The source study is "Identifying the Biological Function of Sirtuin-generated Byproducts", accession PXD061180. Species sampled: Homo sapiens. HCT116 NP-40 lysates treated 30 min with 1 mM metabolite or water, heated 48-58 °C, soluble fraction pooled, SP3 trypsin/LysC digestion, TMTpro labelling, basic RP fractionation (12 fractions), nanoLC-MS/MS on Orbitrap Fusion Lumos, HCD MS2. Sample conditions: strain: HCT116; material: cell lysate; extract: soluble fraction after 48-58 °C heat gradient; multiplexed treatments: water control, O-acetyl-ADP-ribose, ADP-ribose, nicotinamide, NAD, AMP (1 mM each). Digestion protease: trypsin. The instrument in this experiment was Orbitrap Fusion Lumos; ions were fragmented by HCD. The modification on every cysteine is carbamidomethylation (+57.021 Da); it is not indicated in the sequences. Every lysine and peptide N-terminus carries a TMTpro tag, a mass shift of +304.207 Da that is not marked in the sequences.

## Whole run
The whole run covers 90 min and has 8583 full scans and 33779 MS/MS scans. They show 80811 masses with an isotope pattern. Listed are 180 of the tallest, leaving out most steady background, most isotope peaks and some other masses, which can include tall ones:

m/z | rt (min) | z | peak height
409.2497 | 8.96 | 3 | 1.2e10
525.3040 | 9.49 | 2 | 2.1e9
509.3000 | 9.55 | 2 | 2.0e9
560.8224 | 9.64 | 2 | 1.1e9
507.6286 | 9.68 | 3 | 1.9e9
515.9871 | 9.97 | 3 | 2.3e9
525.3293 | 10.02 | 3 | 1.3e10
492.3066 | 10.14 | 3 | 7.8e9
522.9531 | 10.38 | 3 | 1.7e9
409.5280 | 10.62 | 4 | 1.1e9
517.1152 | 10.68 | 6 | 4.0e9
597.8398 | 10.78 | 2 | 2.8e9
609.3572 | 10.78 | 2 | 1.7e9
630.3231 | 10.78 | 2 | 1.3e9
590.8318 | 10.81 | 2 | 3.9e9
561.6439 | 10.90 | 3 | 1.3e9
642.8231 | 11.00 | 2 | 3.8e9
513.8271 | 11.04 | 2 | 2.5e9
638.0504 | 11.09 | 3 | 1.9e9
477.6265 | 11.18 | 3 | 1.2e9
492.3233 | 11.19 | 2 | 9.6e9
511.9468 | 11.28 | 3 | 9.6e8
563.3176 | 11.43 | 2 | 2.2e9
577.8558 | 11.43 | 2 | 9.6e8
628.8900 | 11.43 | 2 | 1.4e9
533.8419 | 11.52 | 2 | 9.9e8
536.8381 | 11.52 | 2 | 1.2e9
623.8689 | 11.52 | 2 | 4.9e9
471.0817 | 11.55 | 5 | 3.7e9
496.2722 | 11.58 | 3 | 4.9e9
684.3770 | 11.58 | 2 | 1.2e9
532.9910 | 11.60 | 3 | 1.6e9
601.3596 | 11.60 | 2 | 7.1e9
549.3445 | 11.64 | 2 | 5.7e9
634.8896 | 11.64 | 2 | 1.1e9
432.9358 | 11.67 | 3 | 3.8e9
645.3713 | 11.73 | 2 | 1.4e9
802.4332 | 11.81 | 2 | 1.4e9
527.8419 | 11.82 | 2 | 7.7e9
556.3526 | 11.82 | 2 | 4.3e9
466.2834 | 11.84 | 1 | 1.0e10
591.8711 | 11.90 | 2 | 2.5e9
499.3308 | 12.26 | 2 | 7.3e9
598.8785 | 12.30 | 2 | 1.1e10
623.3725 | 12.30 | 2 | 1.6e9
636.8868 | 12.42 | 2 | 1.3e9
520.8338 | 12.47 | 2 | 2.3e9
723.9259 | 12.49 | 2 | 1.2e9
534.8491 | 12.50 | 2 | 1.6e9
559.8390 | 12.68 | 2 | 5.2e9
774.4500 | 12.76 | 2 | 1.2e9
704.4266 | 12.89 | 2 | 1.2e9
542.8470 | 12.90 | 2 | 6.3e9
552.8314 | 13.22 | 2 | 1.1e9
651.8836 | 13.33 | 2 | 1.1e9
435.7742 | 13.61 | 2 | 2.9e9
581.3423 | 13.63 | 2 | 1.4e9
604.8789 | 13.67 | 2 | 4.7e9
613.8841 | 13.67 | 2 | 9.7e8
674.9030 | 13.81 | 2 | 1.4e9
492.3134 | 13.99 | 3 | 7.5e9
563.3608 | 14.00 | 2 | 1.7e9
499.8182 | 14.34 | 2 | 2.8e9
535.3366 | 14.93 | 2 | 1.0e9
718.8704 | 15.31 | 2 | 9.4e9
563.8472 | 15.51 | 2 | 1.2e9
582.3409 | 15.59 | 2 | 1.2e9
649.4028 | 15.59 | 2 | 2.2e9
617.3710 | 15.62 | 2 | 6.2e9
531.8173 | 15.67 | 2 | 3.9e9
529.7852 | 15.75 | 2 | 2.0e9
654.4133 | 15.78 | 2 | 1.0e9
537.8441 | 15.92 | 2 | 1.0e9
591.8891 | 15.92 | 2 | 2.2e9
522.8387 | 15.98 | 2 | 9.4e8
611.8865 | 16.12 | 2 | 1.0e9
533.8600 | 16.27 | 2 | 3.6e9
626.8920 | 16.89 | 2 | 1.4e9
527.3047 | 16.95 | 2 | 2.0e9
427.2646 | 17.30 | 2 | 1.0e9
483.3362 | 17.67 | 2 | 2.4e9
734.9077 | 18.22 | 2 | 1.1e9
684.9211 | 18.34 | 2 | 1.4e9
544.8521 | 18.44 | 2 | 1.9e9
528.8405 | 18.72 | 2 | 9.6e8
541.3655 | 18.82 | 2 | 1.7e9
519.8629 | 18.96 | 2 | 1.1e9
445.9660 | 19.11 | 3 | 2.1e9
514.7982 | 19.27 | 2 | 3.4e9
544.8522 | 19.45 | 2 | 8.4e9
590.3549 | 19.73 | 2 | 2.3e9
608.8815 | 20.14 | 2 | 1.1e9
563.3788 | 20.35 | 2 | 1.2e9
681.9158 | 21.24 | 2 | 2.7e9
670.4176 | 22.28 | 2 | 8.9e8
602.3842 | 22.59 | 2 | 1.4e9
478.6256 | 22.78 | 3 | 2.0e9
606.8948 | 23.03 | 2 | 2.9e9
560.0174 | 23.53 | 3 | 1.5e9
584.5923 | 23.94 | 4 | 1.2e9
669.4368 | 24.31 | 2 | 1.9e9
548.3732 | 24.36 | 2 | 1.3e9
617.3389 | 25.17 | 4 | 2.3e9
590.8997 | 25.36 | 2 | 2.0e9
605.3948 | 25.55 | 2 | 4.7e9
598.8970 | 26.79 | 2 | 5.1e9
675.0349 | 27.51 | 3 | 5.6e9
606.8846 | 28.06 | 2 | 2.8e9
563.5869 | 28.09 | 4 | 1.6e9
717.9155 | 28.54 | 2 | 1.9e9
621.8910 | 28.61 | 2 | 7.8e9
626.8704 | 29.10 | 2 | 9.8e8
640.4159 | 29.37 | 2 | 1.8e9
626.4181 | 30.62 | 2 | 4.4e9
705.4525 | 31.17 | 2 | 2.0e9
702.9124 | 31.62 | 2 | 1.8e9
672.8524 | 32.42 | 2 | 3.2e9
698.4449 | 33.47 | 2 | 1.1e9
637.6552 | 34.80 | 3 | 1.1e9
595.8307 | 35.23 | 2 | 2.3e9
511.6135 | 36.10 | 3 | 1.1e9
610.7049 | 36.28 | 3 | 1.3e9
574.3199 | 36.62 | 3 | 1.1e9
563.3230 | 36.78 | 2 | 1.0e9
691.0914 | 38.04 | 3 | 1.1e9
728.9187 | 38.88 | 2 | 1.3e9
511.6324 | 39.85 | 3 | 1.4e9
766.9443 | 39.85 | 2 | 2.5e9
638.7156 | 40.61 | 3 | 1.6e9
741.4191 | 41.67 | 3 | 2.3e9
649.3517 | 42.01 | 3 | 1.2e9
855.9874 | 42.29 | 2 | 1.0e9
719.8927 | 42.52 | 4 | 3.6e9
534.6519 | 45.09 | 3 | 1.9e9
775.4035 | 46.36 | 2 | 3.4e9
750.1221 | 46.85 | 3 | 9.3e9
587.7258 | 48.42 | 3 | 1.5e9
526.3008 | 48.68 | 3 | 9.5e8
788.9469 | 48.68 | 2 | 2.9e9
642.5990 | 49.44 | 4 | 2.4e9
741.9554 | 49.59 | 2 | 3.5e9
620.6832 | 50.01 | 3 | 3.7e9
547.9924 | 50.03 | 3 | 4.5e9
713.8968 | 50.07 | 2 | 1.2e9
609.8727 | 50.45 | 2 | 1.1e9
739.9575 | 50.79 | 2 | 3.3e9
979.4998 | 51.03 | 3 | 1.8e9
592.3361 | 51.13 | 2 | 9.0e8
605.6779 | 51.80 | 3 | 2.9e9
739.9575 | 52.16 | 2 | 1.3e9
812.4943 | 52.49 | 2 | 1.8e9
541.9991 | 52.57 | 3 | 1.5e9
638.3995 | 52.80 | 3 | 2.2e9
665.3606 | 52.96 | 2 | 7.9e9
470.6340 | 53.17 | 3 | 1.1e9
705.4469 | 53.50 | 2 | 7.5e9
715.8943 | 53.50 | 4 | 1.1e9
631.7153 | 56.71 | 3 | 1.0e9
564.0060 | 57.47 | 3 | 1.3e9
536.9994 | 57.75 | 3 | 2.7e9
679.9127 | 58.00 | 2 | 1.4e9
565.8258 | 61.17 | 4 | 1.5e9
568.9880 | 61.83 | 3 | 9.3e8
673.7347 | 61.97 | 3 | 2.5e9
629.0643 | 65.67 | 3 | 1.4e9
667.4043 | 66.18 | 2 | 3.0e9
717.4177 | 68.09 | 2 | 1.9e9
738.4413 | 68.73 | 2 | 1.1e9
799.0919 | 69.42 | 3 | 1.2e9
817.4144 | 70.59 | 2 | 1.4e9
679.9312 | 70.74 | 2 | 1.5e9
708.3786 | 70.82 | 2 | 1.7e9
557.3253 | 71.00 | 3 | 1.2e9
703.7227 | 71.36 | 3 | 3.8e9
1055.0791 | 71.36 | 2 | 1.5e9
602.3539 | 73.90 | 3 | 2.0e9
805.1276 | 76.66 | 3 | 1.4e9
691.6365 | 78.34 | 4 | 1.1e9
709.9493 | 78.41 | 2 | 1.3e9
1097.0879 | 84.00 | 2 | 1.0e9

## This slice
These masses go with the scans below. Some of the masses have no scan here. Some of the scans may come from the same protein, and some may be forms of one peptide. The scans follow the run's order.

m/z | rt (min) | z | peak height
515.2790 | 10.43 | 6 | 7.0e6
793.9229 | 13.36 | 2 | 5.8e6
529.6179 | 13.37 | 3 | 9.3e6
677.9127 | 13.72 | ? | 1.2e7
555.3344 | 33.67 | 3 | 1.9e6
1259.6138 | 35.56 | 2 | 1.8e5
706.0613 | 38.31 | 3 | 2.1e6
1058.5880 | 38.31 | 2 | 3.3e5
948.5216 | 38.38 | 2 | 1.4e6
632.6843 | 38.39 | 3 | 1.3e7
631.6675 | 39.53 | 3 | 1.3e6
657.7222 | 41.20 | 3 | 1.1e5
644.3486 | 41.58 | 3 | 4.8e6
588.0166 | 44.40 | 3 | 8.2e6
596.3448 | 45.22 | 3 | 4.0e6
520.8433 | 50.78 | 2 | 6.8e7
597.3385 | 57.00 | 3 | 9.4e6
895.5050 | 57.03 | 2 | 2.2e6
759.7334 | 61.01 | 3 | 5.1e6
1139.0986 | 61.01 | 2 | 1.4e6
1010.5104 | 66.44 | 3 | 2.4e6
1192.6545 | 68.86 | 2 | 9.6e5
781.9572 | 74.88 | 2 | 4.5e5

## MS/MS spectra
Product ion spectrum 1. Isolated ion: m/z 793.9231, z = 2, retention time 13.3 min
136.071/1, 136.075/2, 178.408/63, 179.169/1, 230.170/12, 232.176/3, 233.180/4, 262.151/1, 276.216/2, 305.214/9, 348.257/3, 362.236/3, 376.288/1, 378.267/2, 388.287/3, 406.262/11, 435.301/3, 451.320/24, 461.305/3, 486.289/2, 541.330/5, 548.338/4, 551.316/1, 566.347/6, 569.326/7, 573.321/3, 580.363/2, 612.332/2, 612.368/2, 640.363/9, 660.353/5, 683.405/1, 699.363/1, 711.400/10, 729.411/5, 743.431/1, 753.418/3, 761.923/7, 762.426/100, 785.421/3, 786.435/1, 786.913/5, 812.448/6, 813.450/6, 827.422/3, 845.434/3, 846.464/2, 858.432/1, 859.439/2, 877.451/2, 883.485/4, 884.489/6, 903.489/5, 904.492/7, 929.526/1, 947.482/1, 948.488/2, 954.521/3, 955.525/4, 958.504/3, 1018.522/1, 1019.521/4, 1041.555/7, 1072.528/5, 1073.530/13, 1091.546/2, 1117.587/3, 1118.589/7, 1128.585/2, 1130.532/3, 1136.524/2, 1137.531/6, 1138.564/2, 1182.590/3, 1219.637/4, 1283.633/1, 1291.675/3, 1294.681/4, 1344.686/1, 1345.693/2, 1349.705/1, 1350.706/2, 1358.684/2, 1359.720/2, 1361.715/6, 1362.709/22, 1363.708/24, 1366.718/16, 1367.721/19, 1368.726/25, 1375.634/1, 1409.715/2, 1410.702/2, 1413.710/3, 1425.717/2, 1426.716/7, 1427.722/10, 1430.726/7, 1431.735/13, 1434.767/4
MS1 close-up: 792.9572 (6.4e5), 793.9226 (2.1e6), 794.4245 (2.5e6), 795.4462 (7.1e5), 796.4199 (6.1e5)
Matched peaks:
y1: 451.32
y2: 566.35
y3: 729.41
y5: 947.48
y6: 1018.52
b1: 406.26
b2: 569.33
b3: 640.36
b4: 711.40
b5: 858.43
b7: 1136.52
y2-H2O: 548.34
y4-CH4SO: 812.45
y5-CH4SO: 883.49
y6-CH4SO: 954.52
y7-CH4SO: 1117.59
b2-H2O: 551.32
b7-CH4SO: 1072.53
a1: 378.27
a2: 541.33
a3: 612.37
a4: 683.41
precursor-CH4SO^2: 761.92
immonium Y: 136.08
tag ion: 305.21
Best candidate: TYAAM[Oxidation]YDK
Certainty: 90%
Protein: NAD(P)H dehydrogenase [quinone] 1 (NQO1, P15559)

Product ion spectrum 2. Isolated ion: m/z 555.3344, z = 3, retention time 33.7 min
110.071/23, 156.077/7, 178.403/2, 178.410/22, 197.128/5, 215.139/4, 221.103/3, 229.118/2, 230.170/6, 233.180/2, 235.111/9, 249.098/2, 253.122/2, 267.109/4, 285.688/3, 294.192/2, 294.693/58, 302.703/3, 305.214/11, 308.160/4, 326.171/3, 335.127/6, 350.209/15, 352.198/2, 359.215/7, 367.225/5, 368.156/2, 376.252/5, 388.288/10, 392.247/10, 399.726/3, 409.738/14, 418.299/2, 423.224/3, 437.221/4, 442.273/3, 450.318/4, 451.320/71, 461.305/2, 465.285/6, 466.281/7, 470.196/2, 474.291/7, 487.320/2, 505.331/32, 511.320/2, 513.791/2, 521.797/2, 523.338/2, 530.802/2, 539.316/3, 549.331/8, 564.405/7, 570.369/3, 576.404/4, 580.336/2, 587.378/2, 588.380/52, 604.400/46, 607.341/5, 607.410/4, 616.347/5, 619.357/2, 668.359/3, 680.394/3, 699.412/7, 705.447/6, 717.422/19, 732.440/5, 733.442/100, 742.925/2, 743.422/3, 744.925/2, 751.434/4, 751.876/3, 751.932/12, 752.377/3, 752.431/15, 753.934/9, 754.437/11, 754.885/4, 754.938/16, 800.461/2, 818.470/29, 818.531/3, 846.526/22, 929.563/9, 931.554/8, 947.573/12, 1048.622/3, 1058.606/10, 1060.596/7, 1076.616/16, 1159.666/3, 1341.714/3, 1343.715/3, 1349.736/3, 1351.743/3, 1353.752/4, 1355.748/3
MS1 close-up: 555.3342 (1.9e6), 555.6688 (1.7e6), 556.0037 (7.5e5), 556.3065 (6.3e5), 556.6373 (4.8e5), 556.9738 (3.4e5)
Matched peaks:
y1: 451.32
y2: 588.38
y2^2: 294.69
y3: 717.42
y3^2: 359.22
y4: 818.47
y4^2: 409.74
y5: 931.55
y5^2: 466.28
y6: 1060.60
y6^2: 530.80
y7: 1159.67
y7^2: 580.34
b1: 392.25
b2: 505.33
b3: 604.40
b4: 733.44
b5: 846.53
b6: 947.57
b7: 1076.62
b8^2: 607.34
y2-H2O: 570.37
y3-H2O: 699.41
y3-H2O^2: 350.21
y4-H2O: 800.46
y6-H2O^2: 521.80
b2-H2O: 487.32
b6-H2O: 929.56
b7-H2O: 1058.61
a3: 576.40
a4: 705.45
a5: 818.53
a7: 1048.62
precursor-H2O^3: 549.33
int(IT-H2O): 197.13
int(IT): 215.14
int(VE): 229.12
int(EH-H2O): 249.10
int(EH): 267.11
int(TEH): 368.16
immonium H: 110.07
tag ion: 305.21
Best candidate: SLVEITEHK
Certainty: 99%
Protein: Protein SCAF11 (SCAF11, Q99590)

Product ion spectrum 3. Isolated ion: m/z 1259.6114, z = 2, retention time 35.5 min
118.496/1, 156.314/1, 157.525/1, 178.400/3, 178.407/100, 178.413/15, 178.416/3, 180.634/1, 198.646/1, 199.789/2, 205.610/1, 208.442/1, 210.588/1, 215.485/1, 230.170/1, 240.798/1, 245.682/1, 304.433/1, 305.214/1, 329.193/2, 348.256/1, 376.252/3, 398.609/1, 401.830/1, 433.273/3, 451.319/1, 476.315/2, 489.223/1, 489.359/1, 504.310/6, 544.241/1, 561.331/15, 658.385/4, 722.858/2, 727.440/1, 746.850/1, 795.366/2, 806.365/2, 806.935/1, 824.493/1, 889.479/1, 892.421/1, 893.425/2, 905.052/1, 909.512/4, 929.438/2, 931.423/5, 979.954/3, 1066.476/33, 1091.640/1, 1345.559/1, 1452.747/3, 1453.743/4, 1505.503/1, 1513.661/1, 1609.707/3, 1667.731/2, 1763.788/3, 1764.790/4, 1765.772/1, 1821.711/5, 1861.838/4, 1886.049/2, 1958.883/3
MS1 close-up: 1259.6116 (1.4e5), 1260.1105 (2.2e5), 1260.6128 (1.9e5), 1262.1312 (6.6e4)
Matched peaks:
y3: 329.19
y4: 489.22
y7: 806.37
y9: 1066.48
y14: 1609.71
y16: 1763.79
b1: 376.25
b2: 433.27
b3: 504.31
b4: 561.33
b5: 658.39
b8: 909.51
b13: 1452.75
a1: 348.26
a3: 476.32
int(PPAYD): 544.24
tag ion: 305.21
b13 iso1: 1453.74
y16 iso1: 1764.79
Best candidate: AGAGPPPGPPAYDPYGPYCPGR
Certainty: 99%
Protein: Proline-rich protein 12 (PRR12, Q9ULL5)

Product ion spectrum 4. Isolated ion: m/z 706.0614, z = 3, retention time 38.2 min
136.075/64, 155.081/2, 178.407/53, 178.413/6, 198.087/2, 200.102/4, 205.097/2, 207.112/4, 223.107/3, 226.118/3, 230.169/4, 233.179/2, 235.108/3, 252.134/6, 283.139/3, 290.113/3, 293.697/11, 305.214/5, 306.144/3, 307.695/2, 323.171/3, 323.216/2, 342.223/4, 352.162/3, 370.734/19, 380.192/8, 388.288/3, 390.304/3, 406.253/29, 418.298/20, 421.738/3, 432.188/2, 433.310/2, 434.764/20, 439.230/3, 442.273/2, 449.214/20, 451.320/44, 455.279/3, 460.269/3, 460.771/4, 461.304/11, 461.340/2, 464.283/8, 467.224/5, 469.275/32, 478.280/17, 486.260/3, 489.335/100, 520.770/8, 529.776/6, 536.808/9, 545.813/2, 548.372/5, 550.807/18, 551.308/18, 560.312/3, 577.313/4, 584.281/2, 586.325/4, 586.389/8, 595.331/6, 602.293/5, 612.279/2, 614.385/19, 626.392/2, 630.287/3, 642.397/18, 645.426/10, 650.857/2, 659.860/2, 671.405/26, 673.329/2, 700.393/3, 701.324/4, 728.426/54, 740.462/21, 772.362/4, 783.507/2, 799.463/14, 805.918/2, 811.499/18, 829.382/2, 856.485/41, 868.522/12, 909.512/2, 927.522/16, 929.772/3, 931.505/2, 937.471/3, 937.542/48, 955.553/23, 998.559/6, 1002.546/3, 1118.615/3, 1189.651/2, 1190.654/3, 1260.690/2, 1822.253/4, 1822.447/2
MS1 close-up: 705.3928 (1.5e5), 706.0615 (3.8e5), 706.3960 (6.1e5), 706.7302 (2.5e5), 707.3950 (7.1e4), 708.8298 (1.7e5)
Matched peaks:
y1: 451.32
y2: 614.39
y2^2: 307.70
y3: 671.41
y4: 728.43
y5: 799.46
y6: 856.49
y7: 927.52
y8: 998.56
b1: 418.30
b2: 489.34
b3: 586.39
b5: 740.46
b6: 811.50
b7: 868.52
b8: 955.55
b9: 1118.62
b10: 1189.65
b11: 1260.69
y1-H2O: 433.31
b8-H2O: 937.54
a1: 390.30
a2: 461.34
a6: 783.51
int(PG): 155.08
int(AAG): 200.10
int(YA-CO): 207.11
int(PGA): 226.12
int(YA): 235.11
int(PPG): 252.13
int(PGAG): 283.14
int(YAA): 306.14
int(APPG): 323.17
int(PPGAG): 380.19
int(PPGAGS): 467.22
immonium Y: 136.08
tag ion: 305.21
b10 iso1: 1190.65
Best candidate: LAPPGAGSYAAGAGGYK
Certainty: 99%
Protein: Proline-rich protein 12 (PRR12, Q9ULL5)

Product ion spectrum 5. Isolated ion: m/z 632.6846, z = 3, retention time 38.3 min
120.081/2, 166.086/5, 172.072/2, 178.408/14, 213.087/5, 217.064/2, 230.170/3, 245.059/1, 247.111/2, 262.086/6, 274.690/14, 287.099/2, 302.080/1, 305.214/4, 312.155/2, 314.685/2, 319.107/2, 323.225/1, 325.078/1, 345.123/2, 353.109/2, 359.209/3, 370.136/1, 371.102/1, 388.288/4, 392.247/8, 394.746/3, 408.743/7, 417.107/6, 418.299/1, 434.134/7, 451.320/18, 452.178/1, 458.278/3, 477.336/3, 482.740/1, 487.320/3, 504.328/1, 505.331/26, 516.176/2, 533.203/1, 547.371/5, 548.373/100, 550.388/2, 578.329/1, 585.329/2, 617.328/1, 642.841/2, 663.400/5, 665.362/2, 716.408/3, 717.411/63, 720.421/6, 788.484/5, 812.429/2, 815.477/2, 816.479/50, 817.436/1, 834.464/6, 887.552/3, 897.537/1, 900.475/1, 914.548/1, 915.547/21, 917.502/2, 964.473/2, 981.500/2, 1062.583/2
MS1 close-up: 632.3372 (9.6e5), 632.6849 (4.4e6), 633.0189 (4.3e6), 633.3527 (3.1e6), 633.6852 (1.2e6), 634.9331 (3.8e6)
Matched peaks:
y1: 451.32
y2: 548.37
y2^2: 274.69
y3: 663.40
y4: 720.42
y5: 834.46
y6: 981.50
b1: 392.25
b2: 505.33
b4: 717.41
b5: 816.48
b6: 915.55
b7: 1062.58
y5-NH3: 817.44
y6-CH4SO: 917.50
y6-NH3: 964.47
y6-NH3^2: 482.74
b2-H2O: 487.32
b6-H2O: 897.54
a2: 477.34
a5: 788.48
a6: 887.55
int(NG): 172.07
int(PD): 213.09
int(VM[Oxidation]): 247.11
int(M[Oxidation]N): 262.09
int(NGD): 287.10
int(PDV): 312.16
int(M[Oxidation]NG): 319.11
int(M[Oxidation]NGD): 434.13
tag ion: 305.21
Best candidate: SLPDVVM[Oxidation]NGDPK
Certainty: 99%
Protein: Cysteine desulfurase (NFS1, Q9Y697)

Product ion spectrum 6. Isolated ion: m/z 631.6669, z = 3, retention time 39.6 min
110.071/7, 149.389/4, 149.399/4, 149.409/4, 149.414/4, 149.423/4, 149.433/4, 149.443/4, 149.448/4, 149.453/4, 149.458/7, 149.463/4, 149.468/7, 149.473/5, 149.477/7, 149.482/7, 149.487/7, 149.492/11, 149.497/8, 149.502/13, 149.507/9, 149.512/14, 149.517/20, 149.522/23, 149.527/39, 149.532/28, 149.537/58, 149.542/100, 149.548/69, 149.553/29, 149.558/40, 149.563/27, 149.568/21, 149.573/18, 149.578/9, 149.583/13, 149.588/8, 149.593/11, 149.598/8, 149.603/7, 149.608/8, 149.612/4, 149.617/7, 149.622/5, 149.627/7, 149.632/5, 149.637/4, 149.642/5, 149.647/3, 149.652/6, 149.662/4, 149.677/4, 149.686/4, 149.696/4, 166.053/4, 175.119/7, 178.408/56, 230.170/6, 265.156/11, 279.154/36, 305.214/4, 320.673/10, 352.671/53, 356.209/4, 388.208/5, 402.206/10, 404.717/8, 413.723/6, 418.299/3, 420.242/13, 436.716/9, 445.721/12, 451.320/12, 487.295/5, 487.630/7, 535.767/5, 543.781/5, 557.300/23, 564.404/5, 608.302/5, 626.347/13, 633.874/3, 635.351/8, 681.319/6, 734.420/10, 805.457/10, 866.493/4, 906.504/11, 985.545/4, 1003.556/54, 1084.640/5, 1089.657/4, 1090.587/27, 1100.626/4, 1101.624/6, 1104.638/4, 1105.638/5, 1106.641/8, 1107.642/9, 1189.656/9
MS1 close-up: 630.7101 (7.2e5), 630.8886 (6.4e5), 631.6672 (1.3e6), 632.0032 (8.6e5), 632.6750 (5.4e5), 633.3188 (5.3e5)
Matched peaks:
y1: 175.12
y5: 635.35
y6: 734.42
y7: 805.46
y8: 906.50
y9: 1003.56
y10: 1090.59
y11: 1189.66
b1: 420.24
b2: 557.30
b2^2: 279.15
b3^2: 352.67
b4^2: 402.21
b5^2: 445.72
y9-H2O: 985.55
b5-H2O^2: 436.72
b7-H2O^2: 535.77
immonium H: 110.07
tag ion: 305.21
Best candidate: DHM[Oxidation]VSPTAVAFLER
Certainty: 99%
Protein: Syntaxin-10 (STX10, O60499)

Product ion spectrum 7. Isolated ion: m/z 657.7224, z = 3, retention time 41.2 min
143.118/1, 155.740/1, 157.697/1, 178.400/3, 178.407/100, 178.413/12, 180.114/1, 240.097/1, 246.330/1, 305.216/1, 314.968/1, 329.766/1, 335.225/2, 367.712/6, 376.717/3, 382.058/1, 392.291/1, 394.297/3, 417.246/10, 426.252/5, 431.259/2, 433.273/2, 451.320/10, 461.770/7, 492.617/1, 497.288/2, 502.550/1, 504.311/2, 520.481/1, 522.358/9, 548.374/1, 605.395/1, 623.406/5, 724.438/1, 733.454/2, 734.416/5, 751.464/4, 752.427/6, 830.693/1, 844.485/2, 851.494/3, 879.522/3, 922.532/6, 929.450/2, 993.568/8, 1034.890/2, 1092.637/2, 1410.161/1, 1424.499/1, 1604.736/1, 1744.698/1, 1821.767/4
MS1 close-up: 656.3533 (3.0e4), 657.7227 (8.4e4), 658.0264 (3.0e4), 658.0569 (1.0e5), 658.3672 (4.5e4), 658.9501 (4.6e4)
Matched peaks:
y1: 451.32
y2: 522.36
y3: 623.41
y4: 751.46
y5: 879.52
b1: 433.27
b2: 504.31
b4: 752.43
b5: 851.49
b6: 922.53
b7: 993.57
b8: 1092.64
y3-H2O: 605.40
y4-H2O: 733.45
y5-H2O^2: 431.26
tag ion: 305.22
Best candidate: QAFTVAAVQQTAK
Certainty: 99%
Protein: TBC1 domain family member 1 (TBC1D1, Q86TI0)

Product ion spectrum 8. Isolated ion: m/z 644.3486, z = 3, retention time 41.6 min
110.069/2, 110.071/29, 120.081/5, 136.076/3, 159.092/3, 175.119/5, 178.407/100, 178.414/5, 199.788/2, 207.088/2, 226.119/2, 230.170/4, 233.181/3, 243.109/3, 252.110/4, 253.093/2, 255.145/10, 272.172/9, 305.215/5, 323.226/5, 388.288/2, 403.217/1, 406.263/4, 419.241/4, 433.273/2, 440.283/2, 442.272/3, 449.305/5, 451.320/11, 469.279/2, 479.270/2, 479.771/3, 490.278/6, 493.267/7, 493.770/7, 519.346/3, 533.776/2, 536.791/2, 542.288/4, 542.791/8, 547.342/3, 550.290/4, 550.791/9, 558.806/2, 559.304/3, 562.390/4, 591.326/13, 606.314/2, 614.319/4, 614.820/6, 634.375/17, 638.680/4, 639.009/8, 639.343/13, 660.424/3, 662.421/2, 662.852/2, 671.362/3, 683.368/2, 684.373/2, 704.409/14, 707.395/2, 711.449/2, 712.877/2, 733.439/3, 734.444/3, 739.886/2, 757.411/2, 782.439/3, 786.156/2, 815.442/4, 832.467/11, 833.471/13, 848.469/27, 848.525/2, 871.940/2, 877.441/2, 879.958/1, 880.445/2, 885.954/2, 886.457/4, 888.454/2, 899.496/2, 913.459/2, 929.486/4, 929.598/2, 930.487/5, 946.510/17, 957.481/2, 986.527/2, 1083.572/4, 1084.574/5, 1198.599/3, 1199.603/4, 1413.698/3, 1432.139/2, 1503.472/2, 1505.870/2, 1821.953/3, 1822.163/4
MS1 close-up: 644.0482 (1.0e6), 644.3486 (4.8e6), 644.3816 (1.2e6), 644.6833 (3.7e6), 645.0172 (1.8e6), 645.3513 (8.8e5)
Matched peaks:
y1: 175.12
y2: 272.17
y3: 419.24
y4: 490.28
y5: 591.33
y6: 704.41
y7: 832.47
y8: 946.51
y9: 1083.57
y9^2: 542.29
y10: 1198.60
b1: 406.26
b2: 519.35
b3: 634.38
b4: 733.44
b5: 848.47
b6^2: 493.27
b7^2: 550.29
b8^2: 614.32
y2-NH3: 255.15
y7-NH3: 815.44
y8-NH3: 929.49
y9-NH3^2: 533.78
b10-NH3^2: 712.88
precursor-NH3^3: 638.68
immonium H: 110.07
immonium F: 120.08
tag ion: 305.22
b6^2 iso1: 493.77
b8^2 iso1: 614.82
precursor-NH3^3 iso1: 639.01
precursor-NH3^3 iso2: 639.34
y9 iso1: 1084.57
y10 iso1: 1199.60
Best candidate: TLDVDHNQLTAFPR
Certainty: 99%
Protein: Malignant fibrous histiocytoma-amplified sequence 1 (MFHAS1, Q9Y4C4)

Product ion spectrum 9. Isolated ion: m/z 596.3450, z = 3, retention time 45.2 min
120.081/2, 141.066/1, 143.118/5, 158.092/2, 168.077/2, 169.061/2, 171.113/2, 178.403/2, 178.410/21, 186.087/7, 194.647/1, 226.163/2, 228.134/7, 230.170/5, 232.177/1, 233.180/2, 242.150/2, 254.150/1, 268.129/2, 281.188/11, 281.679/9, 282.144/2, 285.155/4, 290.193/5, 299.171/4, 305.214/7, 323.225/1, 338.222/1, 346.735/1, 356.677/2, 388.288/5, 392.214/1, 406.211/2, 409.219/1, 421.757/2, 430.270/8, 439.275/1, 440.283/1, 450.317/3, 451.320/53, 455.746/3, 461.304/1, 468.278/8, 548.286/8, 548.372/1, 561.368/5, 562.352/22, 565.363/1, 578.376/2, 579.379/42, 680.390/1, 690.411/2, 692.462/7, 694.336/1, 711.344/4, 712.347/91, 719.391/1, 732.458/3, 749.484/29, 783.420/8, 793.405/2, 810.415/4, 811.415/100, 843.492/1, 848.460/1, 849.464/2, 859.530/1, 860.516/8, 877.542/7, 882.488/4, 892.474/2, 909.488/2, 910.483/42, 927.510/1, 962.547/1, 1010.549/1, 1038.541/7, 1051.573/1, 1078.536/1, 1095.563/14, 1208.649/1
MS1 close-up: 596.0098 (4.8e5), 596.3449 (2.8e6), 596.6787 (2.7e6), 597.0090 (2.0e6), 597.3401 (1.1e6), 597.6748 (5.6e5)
Matched peaks:
y1: 451.32
y1^2: 226.16
y2: 579.38
y2^2: 290.19
y3: 692.46
y3^2: 346.74
y4: 749.48
y5: 877.54
y5^2: 439.28
b1: 468.28
b3: 712.35
b4: 811.42
b5: 910.48
b6: 1038.54
b7: 1095.56
b8: 1208.65
y2-H2O: 561.37
y2-NH3: 562.35
y2-NH3^2: 281.68
y3-NH3^2: 338.22
y4-NH3: 732.46
y5-NH3: 860.52
b3-H2O: 694.34
b4-H2O: 793.41
b5-H2O: 892.47
b7-NH3: 1078.54
a1: 440.28
a4: 783.42
a5: 882.49
a6: 1010.55
int(GL-CO): 143.12
int(QG-CO): 158.09
int(GL): 171.11
int(QG): 186.09
int(VQ): 228.13
int(LQ): 242.15
int(VQG): 285.16
int(QGL): 299.17
tag ion: 305.21
Best candidate: YEDVVQGLQK
Certainty: 99%
Protein: Periplakin (PPL, O60437)

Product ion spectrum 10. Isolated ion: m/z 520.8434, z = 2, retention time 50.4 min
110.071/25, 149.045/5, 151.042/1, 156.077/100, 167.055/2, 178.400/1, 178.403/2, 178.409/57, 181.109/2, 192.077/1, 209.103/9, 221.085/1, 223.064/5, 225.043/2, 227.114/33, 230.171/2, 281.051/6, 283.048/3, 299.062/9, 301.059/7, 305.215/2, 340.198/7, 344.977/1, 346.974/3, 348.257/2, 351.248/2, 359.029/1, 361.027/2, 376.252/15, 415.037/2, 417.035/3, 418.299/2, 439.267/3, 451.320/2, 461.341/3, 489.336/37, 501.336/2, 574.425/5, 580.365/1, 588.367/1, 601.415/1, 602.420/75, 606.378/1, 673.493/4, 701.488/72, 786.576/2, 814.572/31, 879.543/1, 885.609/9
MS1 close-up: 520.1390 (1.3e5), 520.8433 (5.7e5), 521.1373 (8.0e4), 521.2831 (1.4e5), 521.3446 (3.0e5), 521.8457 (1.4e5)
Matched peaks:
y1: 156.08
y2: 227.11
y3: 340.20
y4: 439.27
b1: 376.25
b2: 489.34
b3: 602.42
b4: 701.49
b5: 814.57
b6: 885.61
y2-H2O: 209.10
a1: 348.26
a2: 461.34
a3: 574.43
a4: 673.49
a5: 786.58
immonium H: 110.07
tag ion: 305.22
Best candidate: ALIVLAH
Certainty: 95%
Protein: NAD(P)H dehydrogenase [quinone] 1 (NQO1, P15559) (or a close relative)

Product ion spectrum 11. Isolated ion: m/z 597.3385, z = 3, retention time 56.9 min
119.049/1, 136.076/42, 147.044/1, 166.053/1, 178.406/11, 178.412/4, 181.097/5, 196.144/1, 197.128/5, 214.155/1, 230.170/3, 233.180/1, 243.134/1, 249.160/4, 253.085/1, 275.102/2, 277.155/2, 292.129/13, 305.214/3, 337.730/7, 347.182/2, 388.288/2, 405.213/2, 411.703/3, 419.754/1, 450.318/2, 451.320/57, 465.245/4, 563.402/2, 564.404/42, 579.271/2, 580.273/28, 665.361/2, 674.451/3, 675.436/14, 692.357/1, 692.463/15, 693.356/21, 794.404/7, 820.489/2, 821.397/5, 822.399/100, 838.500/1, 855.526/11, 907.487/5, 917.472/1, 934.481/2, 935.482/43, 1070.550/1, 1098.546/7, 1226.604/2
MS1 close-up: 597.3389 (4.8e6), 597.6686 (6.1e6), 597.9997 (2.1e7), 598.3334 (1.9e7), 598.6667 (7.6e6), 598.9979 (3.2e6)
Matched peaks:
y1: 451.32
y2: 564.40
y3: 692.46
y4: 855.53
b1: 465.25
b2: 580.27
b3: 693.36
b4: 822.40
b5: 935.48
b6: 1098.55
b7: 1226.60
y3-H2O: 674.45
y3-NH3: 675.44
y4-NH3: 838.50
y4-NH3^2: 419.75
b5-H2O: 917.47
a3: 665.36
a4: 794.40
a5: 907.49
a6: 1070.55
int(LE): 243.13
int(IY-CO): 249.16
int(IY): 277.16
int(YQ): 292.13
int(IYQ): 405.21
immonium Y: 136.08
tag ion: 305.21
Best candidate: CDLEIYQLK
Certainty: 99%
Protein: Periplakin (PPL, O60437)

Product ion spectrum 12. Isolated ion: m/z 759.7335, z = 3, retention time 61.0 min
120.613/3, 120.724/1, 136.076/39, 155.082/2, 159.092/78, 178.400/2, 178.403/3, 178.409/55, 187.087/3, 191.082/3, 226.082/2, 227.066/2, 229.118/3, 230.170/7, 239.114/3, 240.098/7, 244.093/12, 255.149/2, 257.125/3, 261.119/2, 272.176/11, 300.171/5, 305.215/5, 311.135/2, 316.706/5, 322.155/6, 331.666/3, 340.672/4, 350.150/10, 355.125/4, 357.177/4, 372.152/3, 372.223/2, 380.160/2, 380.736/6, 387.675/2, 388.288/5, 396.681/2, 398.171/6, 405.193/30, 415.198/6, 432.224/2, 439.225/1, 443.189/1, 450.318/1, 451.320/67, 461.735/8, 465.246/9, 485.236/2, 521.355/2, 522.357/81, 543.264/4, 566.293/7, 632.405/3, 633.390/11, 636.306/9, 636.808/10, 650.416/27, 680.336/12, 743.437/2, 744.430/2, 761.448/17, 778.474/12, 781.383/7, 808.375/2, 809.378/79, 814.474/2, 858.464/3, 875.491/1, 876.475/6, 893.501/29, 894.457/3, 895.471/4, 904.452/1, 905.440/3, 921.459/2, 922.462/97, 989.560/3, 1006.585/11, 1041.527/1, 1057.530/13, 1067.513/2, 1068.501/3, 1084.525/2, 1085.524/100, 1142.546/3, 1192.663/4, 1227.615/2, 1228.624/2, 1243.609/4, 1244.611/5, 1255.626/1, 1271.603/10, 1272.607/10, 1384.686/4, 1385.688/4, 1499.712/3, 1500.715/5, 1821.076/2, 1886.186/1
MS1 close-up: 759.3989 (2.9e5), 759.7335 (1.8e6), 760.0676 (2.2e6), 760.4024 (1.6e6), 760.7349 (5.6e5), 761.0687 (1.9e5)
Matched peaks:
y1: 451.32
y2: 522.36
y3: 650.42
y4: 778.47
y5: 893.50
y6: 1006.59
y7: 1192.66
b1: 465.25
b2: 566.29
b3: 680.34
b4: 809.38
b5: 922.46
b6: 1085.52
b7: 1271.60
b8: 1384.69
b9: 1499.71
y3-H2O: 632.41
y3-NH3: 633.39
y4-NH3: 761.45
y5-H2O: 875.49
y5-NH3: 876.48
y6-NH3: 989.56
b5-H2O: 904.45
b5-NH3: 905.44
b6-H2O: 1067.51
b6-NH3: 1068.50
a4: 781.38
a6: 1057.53
a7: 1243.61
int(NE-H2O): 226.08
int(LD): 229.12
int(NE): 244.09
int(QQ): 257.13
int(WL-CO): 272.18
int(WL): 300.17
int(YW-CO): 322.16
int(YW): 350.15
int(NEL): 357.18
int(DQQ): 372.15
int(WLD): 415.20
int(DQQA): 443.19
int(LDQQ): 485.24
immonium Y: 136.08
immonium W: 159.09
tag ion: 305.22
a7 iso1: 1244.61
b7 iso1: 1272.61
b8 iso1: 1385.69
b9 iso1: 1500.72
Best candidate: CTNELYWLDQQAK
Certainty: 99%
Protein: Periplakin (PPL, O60437)

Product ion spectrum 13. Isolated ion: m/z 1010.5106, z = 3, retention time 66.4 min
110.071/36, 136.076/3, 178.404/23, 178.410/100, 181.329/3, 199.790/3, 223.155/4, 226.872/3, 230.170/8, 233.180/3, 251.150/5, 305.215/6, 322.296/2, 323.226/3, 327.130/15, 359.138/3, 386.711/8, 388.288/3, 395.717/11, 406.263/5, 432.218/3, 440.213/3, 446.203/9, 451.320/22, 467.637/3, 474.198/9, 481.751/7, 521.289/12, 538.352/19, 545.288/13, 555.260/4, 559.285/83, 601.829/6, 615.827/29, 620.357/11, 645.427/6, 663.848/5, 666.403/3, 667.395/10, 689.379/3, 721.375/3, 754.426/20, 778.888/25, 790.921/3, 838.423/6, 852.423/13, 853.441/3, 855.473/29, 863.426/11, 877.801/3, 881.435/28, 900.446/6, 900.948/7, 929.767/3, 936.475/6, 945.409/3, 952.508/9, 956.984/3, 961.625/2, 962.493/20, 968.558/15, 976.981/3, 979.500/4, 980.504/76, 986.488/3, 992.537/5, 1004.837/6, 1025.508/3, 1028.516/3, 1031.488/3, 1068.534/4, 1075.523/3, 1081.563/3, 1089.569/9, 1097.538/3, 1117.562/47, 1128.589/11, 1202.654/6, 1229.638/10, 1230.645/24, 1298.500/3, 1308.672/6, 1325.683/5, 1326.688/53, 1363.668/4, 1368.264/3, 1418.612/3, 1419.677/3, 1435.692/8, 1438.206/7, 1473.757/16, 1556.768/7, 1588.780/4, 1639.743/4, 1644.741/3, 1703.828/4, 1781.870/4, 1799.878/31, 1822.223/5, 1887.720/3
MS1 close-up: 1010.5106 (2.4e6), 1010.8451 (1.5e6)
Matched peaks:
y1: 451.32
y2: 538.35
y3: 667.40
y4: 754.43
y5: 855.47
y6: 968.56
y7: 1128.59
y8: 1229.64
y9: 1326.69
y9^2: 663.85
y10: 1473.76
y11: 1588.78
y13: 1799.88
y13^2: 900.45
y14^2: 956.98
y15^2: 1025.51
b1: 406.26
b2: 521.29
b3: 620.36
b5: 881.44
b6: 980.50
b7: 1117.56
b7^2: 559.29
b8: 1230.65
b8^2: 615.83
b10^2: 721.38
b11: 1556.77
b11^2: 778.89
b12: 1703.83
b12^2: 852.42
b13^2: 900.95
b15^2: 1031.49
y9-H2O: 1308.67
y13-H2O: 1781.87
b5-H2O: 863.43
b6-H2O: 962.49
a5: 853.44
a6: 952.51
a7: 1089.57
a8: 1202.65
precursor-NH3^3: 1004.84
int(HL-CO): 223.16
int(HL): 251.15
int(PND): 327.13
int(PTC): 359.14
int(LPND): 440.21
int(PNDF): 474.20
immonium H: 110.07
tag ion: 305.22
Best candidate: TDVCTVHLPNDFPTCLTSESK
Certainty: 99%
Protein: Protein SCAF11 (SCAF11, Q99590)

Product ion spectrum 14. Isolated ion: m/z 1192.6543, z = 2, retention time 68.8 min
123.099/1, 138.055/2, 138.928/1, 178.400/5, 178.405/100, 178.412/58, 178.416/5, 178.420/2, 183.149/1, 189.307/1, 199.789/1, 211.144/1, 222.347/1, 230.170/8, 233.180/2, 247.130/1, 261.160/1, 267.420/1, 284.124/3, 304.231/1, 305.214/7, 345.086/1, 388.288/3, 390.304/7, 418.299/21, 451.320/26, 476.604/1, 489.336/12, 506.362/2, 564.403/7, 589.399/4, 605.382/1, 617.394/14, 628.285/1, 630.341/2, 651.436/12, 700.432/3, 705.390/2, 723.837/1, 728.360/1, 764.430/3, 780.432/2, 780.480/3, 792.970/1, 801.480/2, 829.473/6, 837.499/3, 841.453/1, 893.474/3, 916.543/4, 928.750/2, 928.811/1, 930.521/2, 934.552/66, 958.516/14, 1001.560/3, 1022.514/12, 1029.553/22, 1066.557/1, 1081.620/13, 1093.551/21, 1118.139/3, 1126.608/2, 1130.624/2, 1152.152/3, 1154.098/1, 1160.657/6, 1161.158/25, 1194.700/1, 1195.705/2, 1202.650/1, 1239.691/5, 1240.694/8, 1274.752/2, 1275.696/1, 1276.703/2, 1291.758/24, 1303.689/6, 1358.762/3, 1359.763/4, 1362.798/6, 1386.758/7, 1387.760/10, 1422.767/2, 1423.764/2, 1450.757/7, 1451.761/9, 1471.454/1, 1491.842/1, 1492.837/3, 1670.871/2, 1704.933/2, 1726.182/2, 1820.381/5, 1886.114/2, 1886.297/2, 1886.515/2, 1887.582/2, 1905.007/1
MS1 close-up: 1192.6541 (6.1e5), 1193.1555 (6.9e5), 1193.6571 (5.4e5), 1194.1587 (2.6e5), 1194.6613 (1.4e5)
Matched peaks:
y1: 451.32
y2: 564.40
y3: 651.44
y4: 780.48
y5: 837.50
y6: 934.55
y7: 1081.62
y8: 1194.70
y9: 1291.76
y10: 1362.80
y11: 1491.84
b1: 418.30
b2: 489.34
b3: 617.39
b4: 764.43
b5: 893.47
b6: 1022.51
b7: 1093.55
b9: 1303.69
b10: 1450.76
y6-H2O: 916.54
b4-CH4SO: 700.43
b5-CH4SO: 829.47
b6-CH4SO: 958.52
b7-CH4SO: 1029.55
b8-CH4SO: 1126.61
b9-CH4SO: 1239.69
b10-CH4SO: 1386.76
a1: 390.30
a3: 589.40
a9: 1275.70
a10: 1422.77
precursor-CH4SO^2: 1160.66
int(PL-CO): 183.15
int(PL): 211.14
int(LF): 261.16
int(PGE): 284.12
tag ion: 305.21
y8 iso1: 1195.71
a9 iso1: 1276.70
b10-CH4SO iso1: 1387.76
a10 iso1: 1423.76
b10 iso1: 1451.76
y11 iso1: 1492.84
Best candidate: LAQM[Oxidation]EEAPLFPGESIK
Certainty: 99%
Protein: Phosphatidylinositol-3-phosphate phosphatase MTMR1 (MTMR1, Q13613)

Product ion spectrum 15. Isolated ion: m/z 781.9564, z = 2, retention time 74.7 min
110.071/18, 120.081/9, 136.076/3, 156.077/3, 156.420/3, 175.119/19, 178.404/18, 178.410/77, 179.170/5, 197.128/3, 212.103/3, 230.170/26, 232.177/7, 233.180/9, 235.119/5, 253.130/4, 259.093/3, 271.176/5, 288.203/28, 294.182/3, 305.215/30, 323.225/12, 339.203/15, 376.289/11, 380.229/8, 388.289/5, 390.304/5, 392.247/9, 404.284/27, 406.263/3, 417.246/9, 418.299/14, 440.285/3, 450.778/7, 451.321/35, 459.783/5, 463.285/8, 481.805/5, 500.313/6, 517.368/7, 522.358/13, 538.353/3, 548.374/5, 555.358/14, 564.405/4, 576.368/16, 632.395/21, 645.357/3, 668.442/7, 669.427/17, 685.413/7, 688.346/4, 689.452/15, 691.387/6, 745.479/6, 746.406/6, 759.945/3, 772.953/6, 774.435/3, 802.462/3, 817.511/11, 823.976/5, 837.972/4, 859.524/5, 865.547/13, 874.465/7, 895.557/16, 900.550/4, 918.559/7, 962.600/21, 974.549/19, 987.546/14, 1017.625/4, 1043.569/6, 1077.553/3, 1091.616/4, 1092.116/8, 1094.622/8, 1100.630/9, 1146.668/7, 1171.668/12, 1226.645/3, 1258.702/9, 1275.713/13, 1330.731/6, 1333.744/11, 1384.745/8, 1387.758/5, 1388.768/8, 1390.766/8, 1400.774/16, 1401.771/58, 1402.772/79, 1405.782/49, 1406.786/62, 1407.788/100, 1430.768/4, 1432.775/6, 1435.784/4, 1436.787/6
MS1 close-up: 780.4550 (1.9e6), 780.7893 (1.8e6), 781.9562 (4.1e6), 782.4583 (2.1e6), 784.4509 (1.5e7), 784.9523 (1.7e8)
Matched peaks:
y1: 175.12
y2: 288.20
y3: 417.25
y5: 645.36
y6: 746.41
y7: 874.47
y8: 987.55
y9: 1100.63
y10: 1171.67
b1: 392.25
b2: 463.29
b3: 576.37
b4: 689.45
b5: 817.51
b6: 918.56
b7: 1017.63
b8: 1146.67
b9: 1275.71
y2-NH3: 271.18
b6-H2O: 900.55
a3: 548.37
precursor-H2O^2: 772.95
tag ion: 305.22
Best candidate: SALLQTVEELR
Certainty: 99%
Protein: TBC1 domain family member 1 (TBC1D1, Q86TI0)

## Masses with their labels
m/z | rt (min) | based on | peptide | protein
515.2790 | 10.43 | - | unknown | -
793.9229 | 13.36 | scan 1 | TYAAM[Oxidation]YDK | NQO1
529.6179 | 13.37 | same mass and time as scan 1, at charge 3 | TYAAM[Oxidation]YDK | NQO1
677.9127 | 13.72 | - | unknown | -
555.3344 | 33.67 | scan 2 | SLVEITEHK | SCAF11
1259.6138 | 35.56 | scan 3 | AGAGPPPGPPAYDPYGPYCPGR | PRR12
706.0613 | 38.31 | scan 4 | LAPPGAGSYAAGAGGYK | PRR12
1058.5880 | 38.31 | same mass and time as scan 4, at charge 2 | LAPPGAGSYAAGAGGYK | PRR12
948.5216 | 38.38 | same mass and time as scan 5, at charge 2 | SLPDVVM[Oxidation]NGDPK | NFS1
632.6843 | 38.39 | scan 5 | SLPDVVM[Oxidation]NGDPK | NFS1
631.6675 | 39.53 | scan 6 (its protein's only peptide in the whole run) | DHM[Oxidation]VSPTAVAFLER | STX10 (rests on one peptide)
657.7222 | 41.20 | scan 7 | QAFTVAAVQQTAK | TBC1D1
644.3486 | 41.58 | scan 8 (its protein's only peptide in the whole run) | TLDVDHNQLTAFPR | MFHAS1 (rests on one peptide)
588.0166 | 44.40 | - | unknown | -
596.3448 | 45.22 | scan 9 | YEDVVQGLQK | PPL
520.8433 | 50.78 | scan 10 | ALIVLAH | NQO1 (or a close relative)
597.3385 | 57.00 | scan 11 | CDLEIYQLK | PPL
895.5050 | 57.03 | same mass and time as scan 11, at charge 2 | CDLEIYQLK | PPL
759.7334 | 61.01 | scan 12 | CTNELYWLDQQAK | PPL
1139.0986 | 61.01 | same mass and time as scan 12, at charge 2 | CTNELYWLDQQAK | PPL
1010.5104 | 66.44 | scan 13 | TDVCTVHLPNDFPTCLTSESK | SCAF11
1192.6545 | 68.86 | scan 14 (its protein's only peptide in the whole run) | LAQM[Oxidation]EEAPLFPGESIK | MTMR1 (rests on one peptide)
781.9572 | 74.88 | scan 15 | SALLQTVEELR | TBC1D1

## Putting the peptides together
- Scans 1 and 10: 2 peptides of NAD(P)H dehydrogenase [quinone] 1 (NQO1, P15559). These scans cover residues 6-12 and 128-135 of its 274 residues. 1 of the peptides could also come from a close relative.
- Scans 2 and 13: 2 peptides of Protein SCAF11 (SCAF11, Q99590). These scans cover residues 539-559 and 588-596 of its 1463 residues.
- Scans 3 and 4: 2 peptides of Proline-rich protein 12 (PRR12, Q9ULL5). These scans cover residues 600-616 and 976-997 of its 2036 residues.
- Scans 7 and 15: 2 peptides of TBC1 domain family member 1 (TBC1D1, Q86TI0). These scans cover residues 369-381 and 1137-1147 of its 1168 residues.
- Scans 9, 11 and 12: 3 peptides of Periplakin (PPL, O60437). These scans cover residues 222-234, 374-383 and 1265-1273 of its 1756 residues.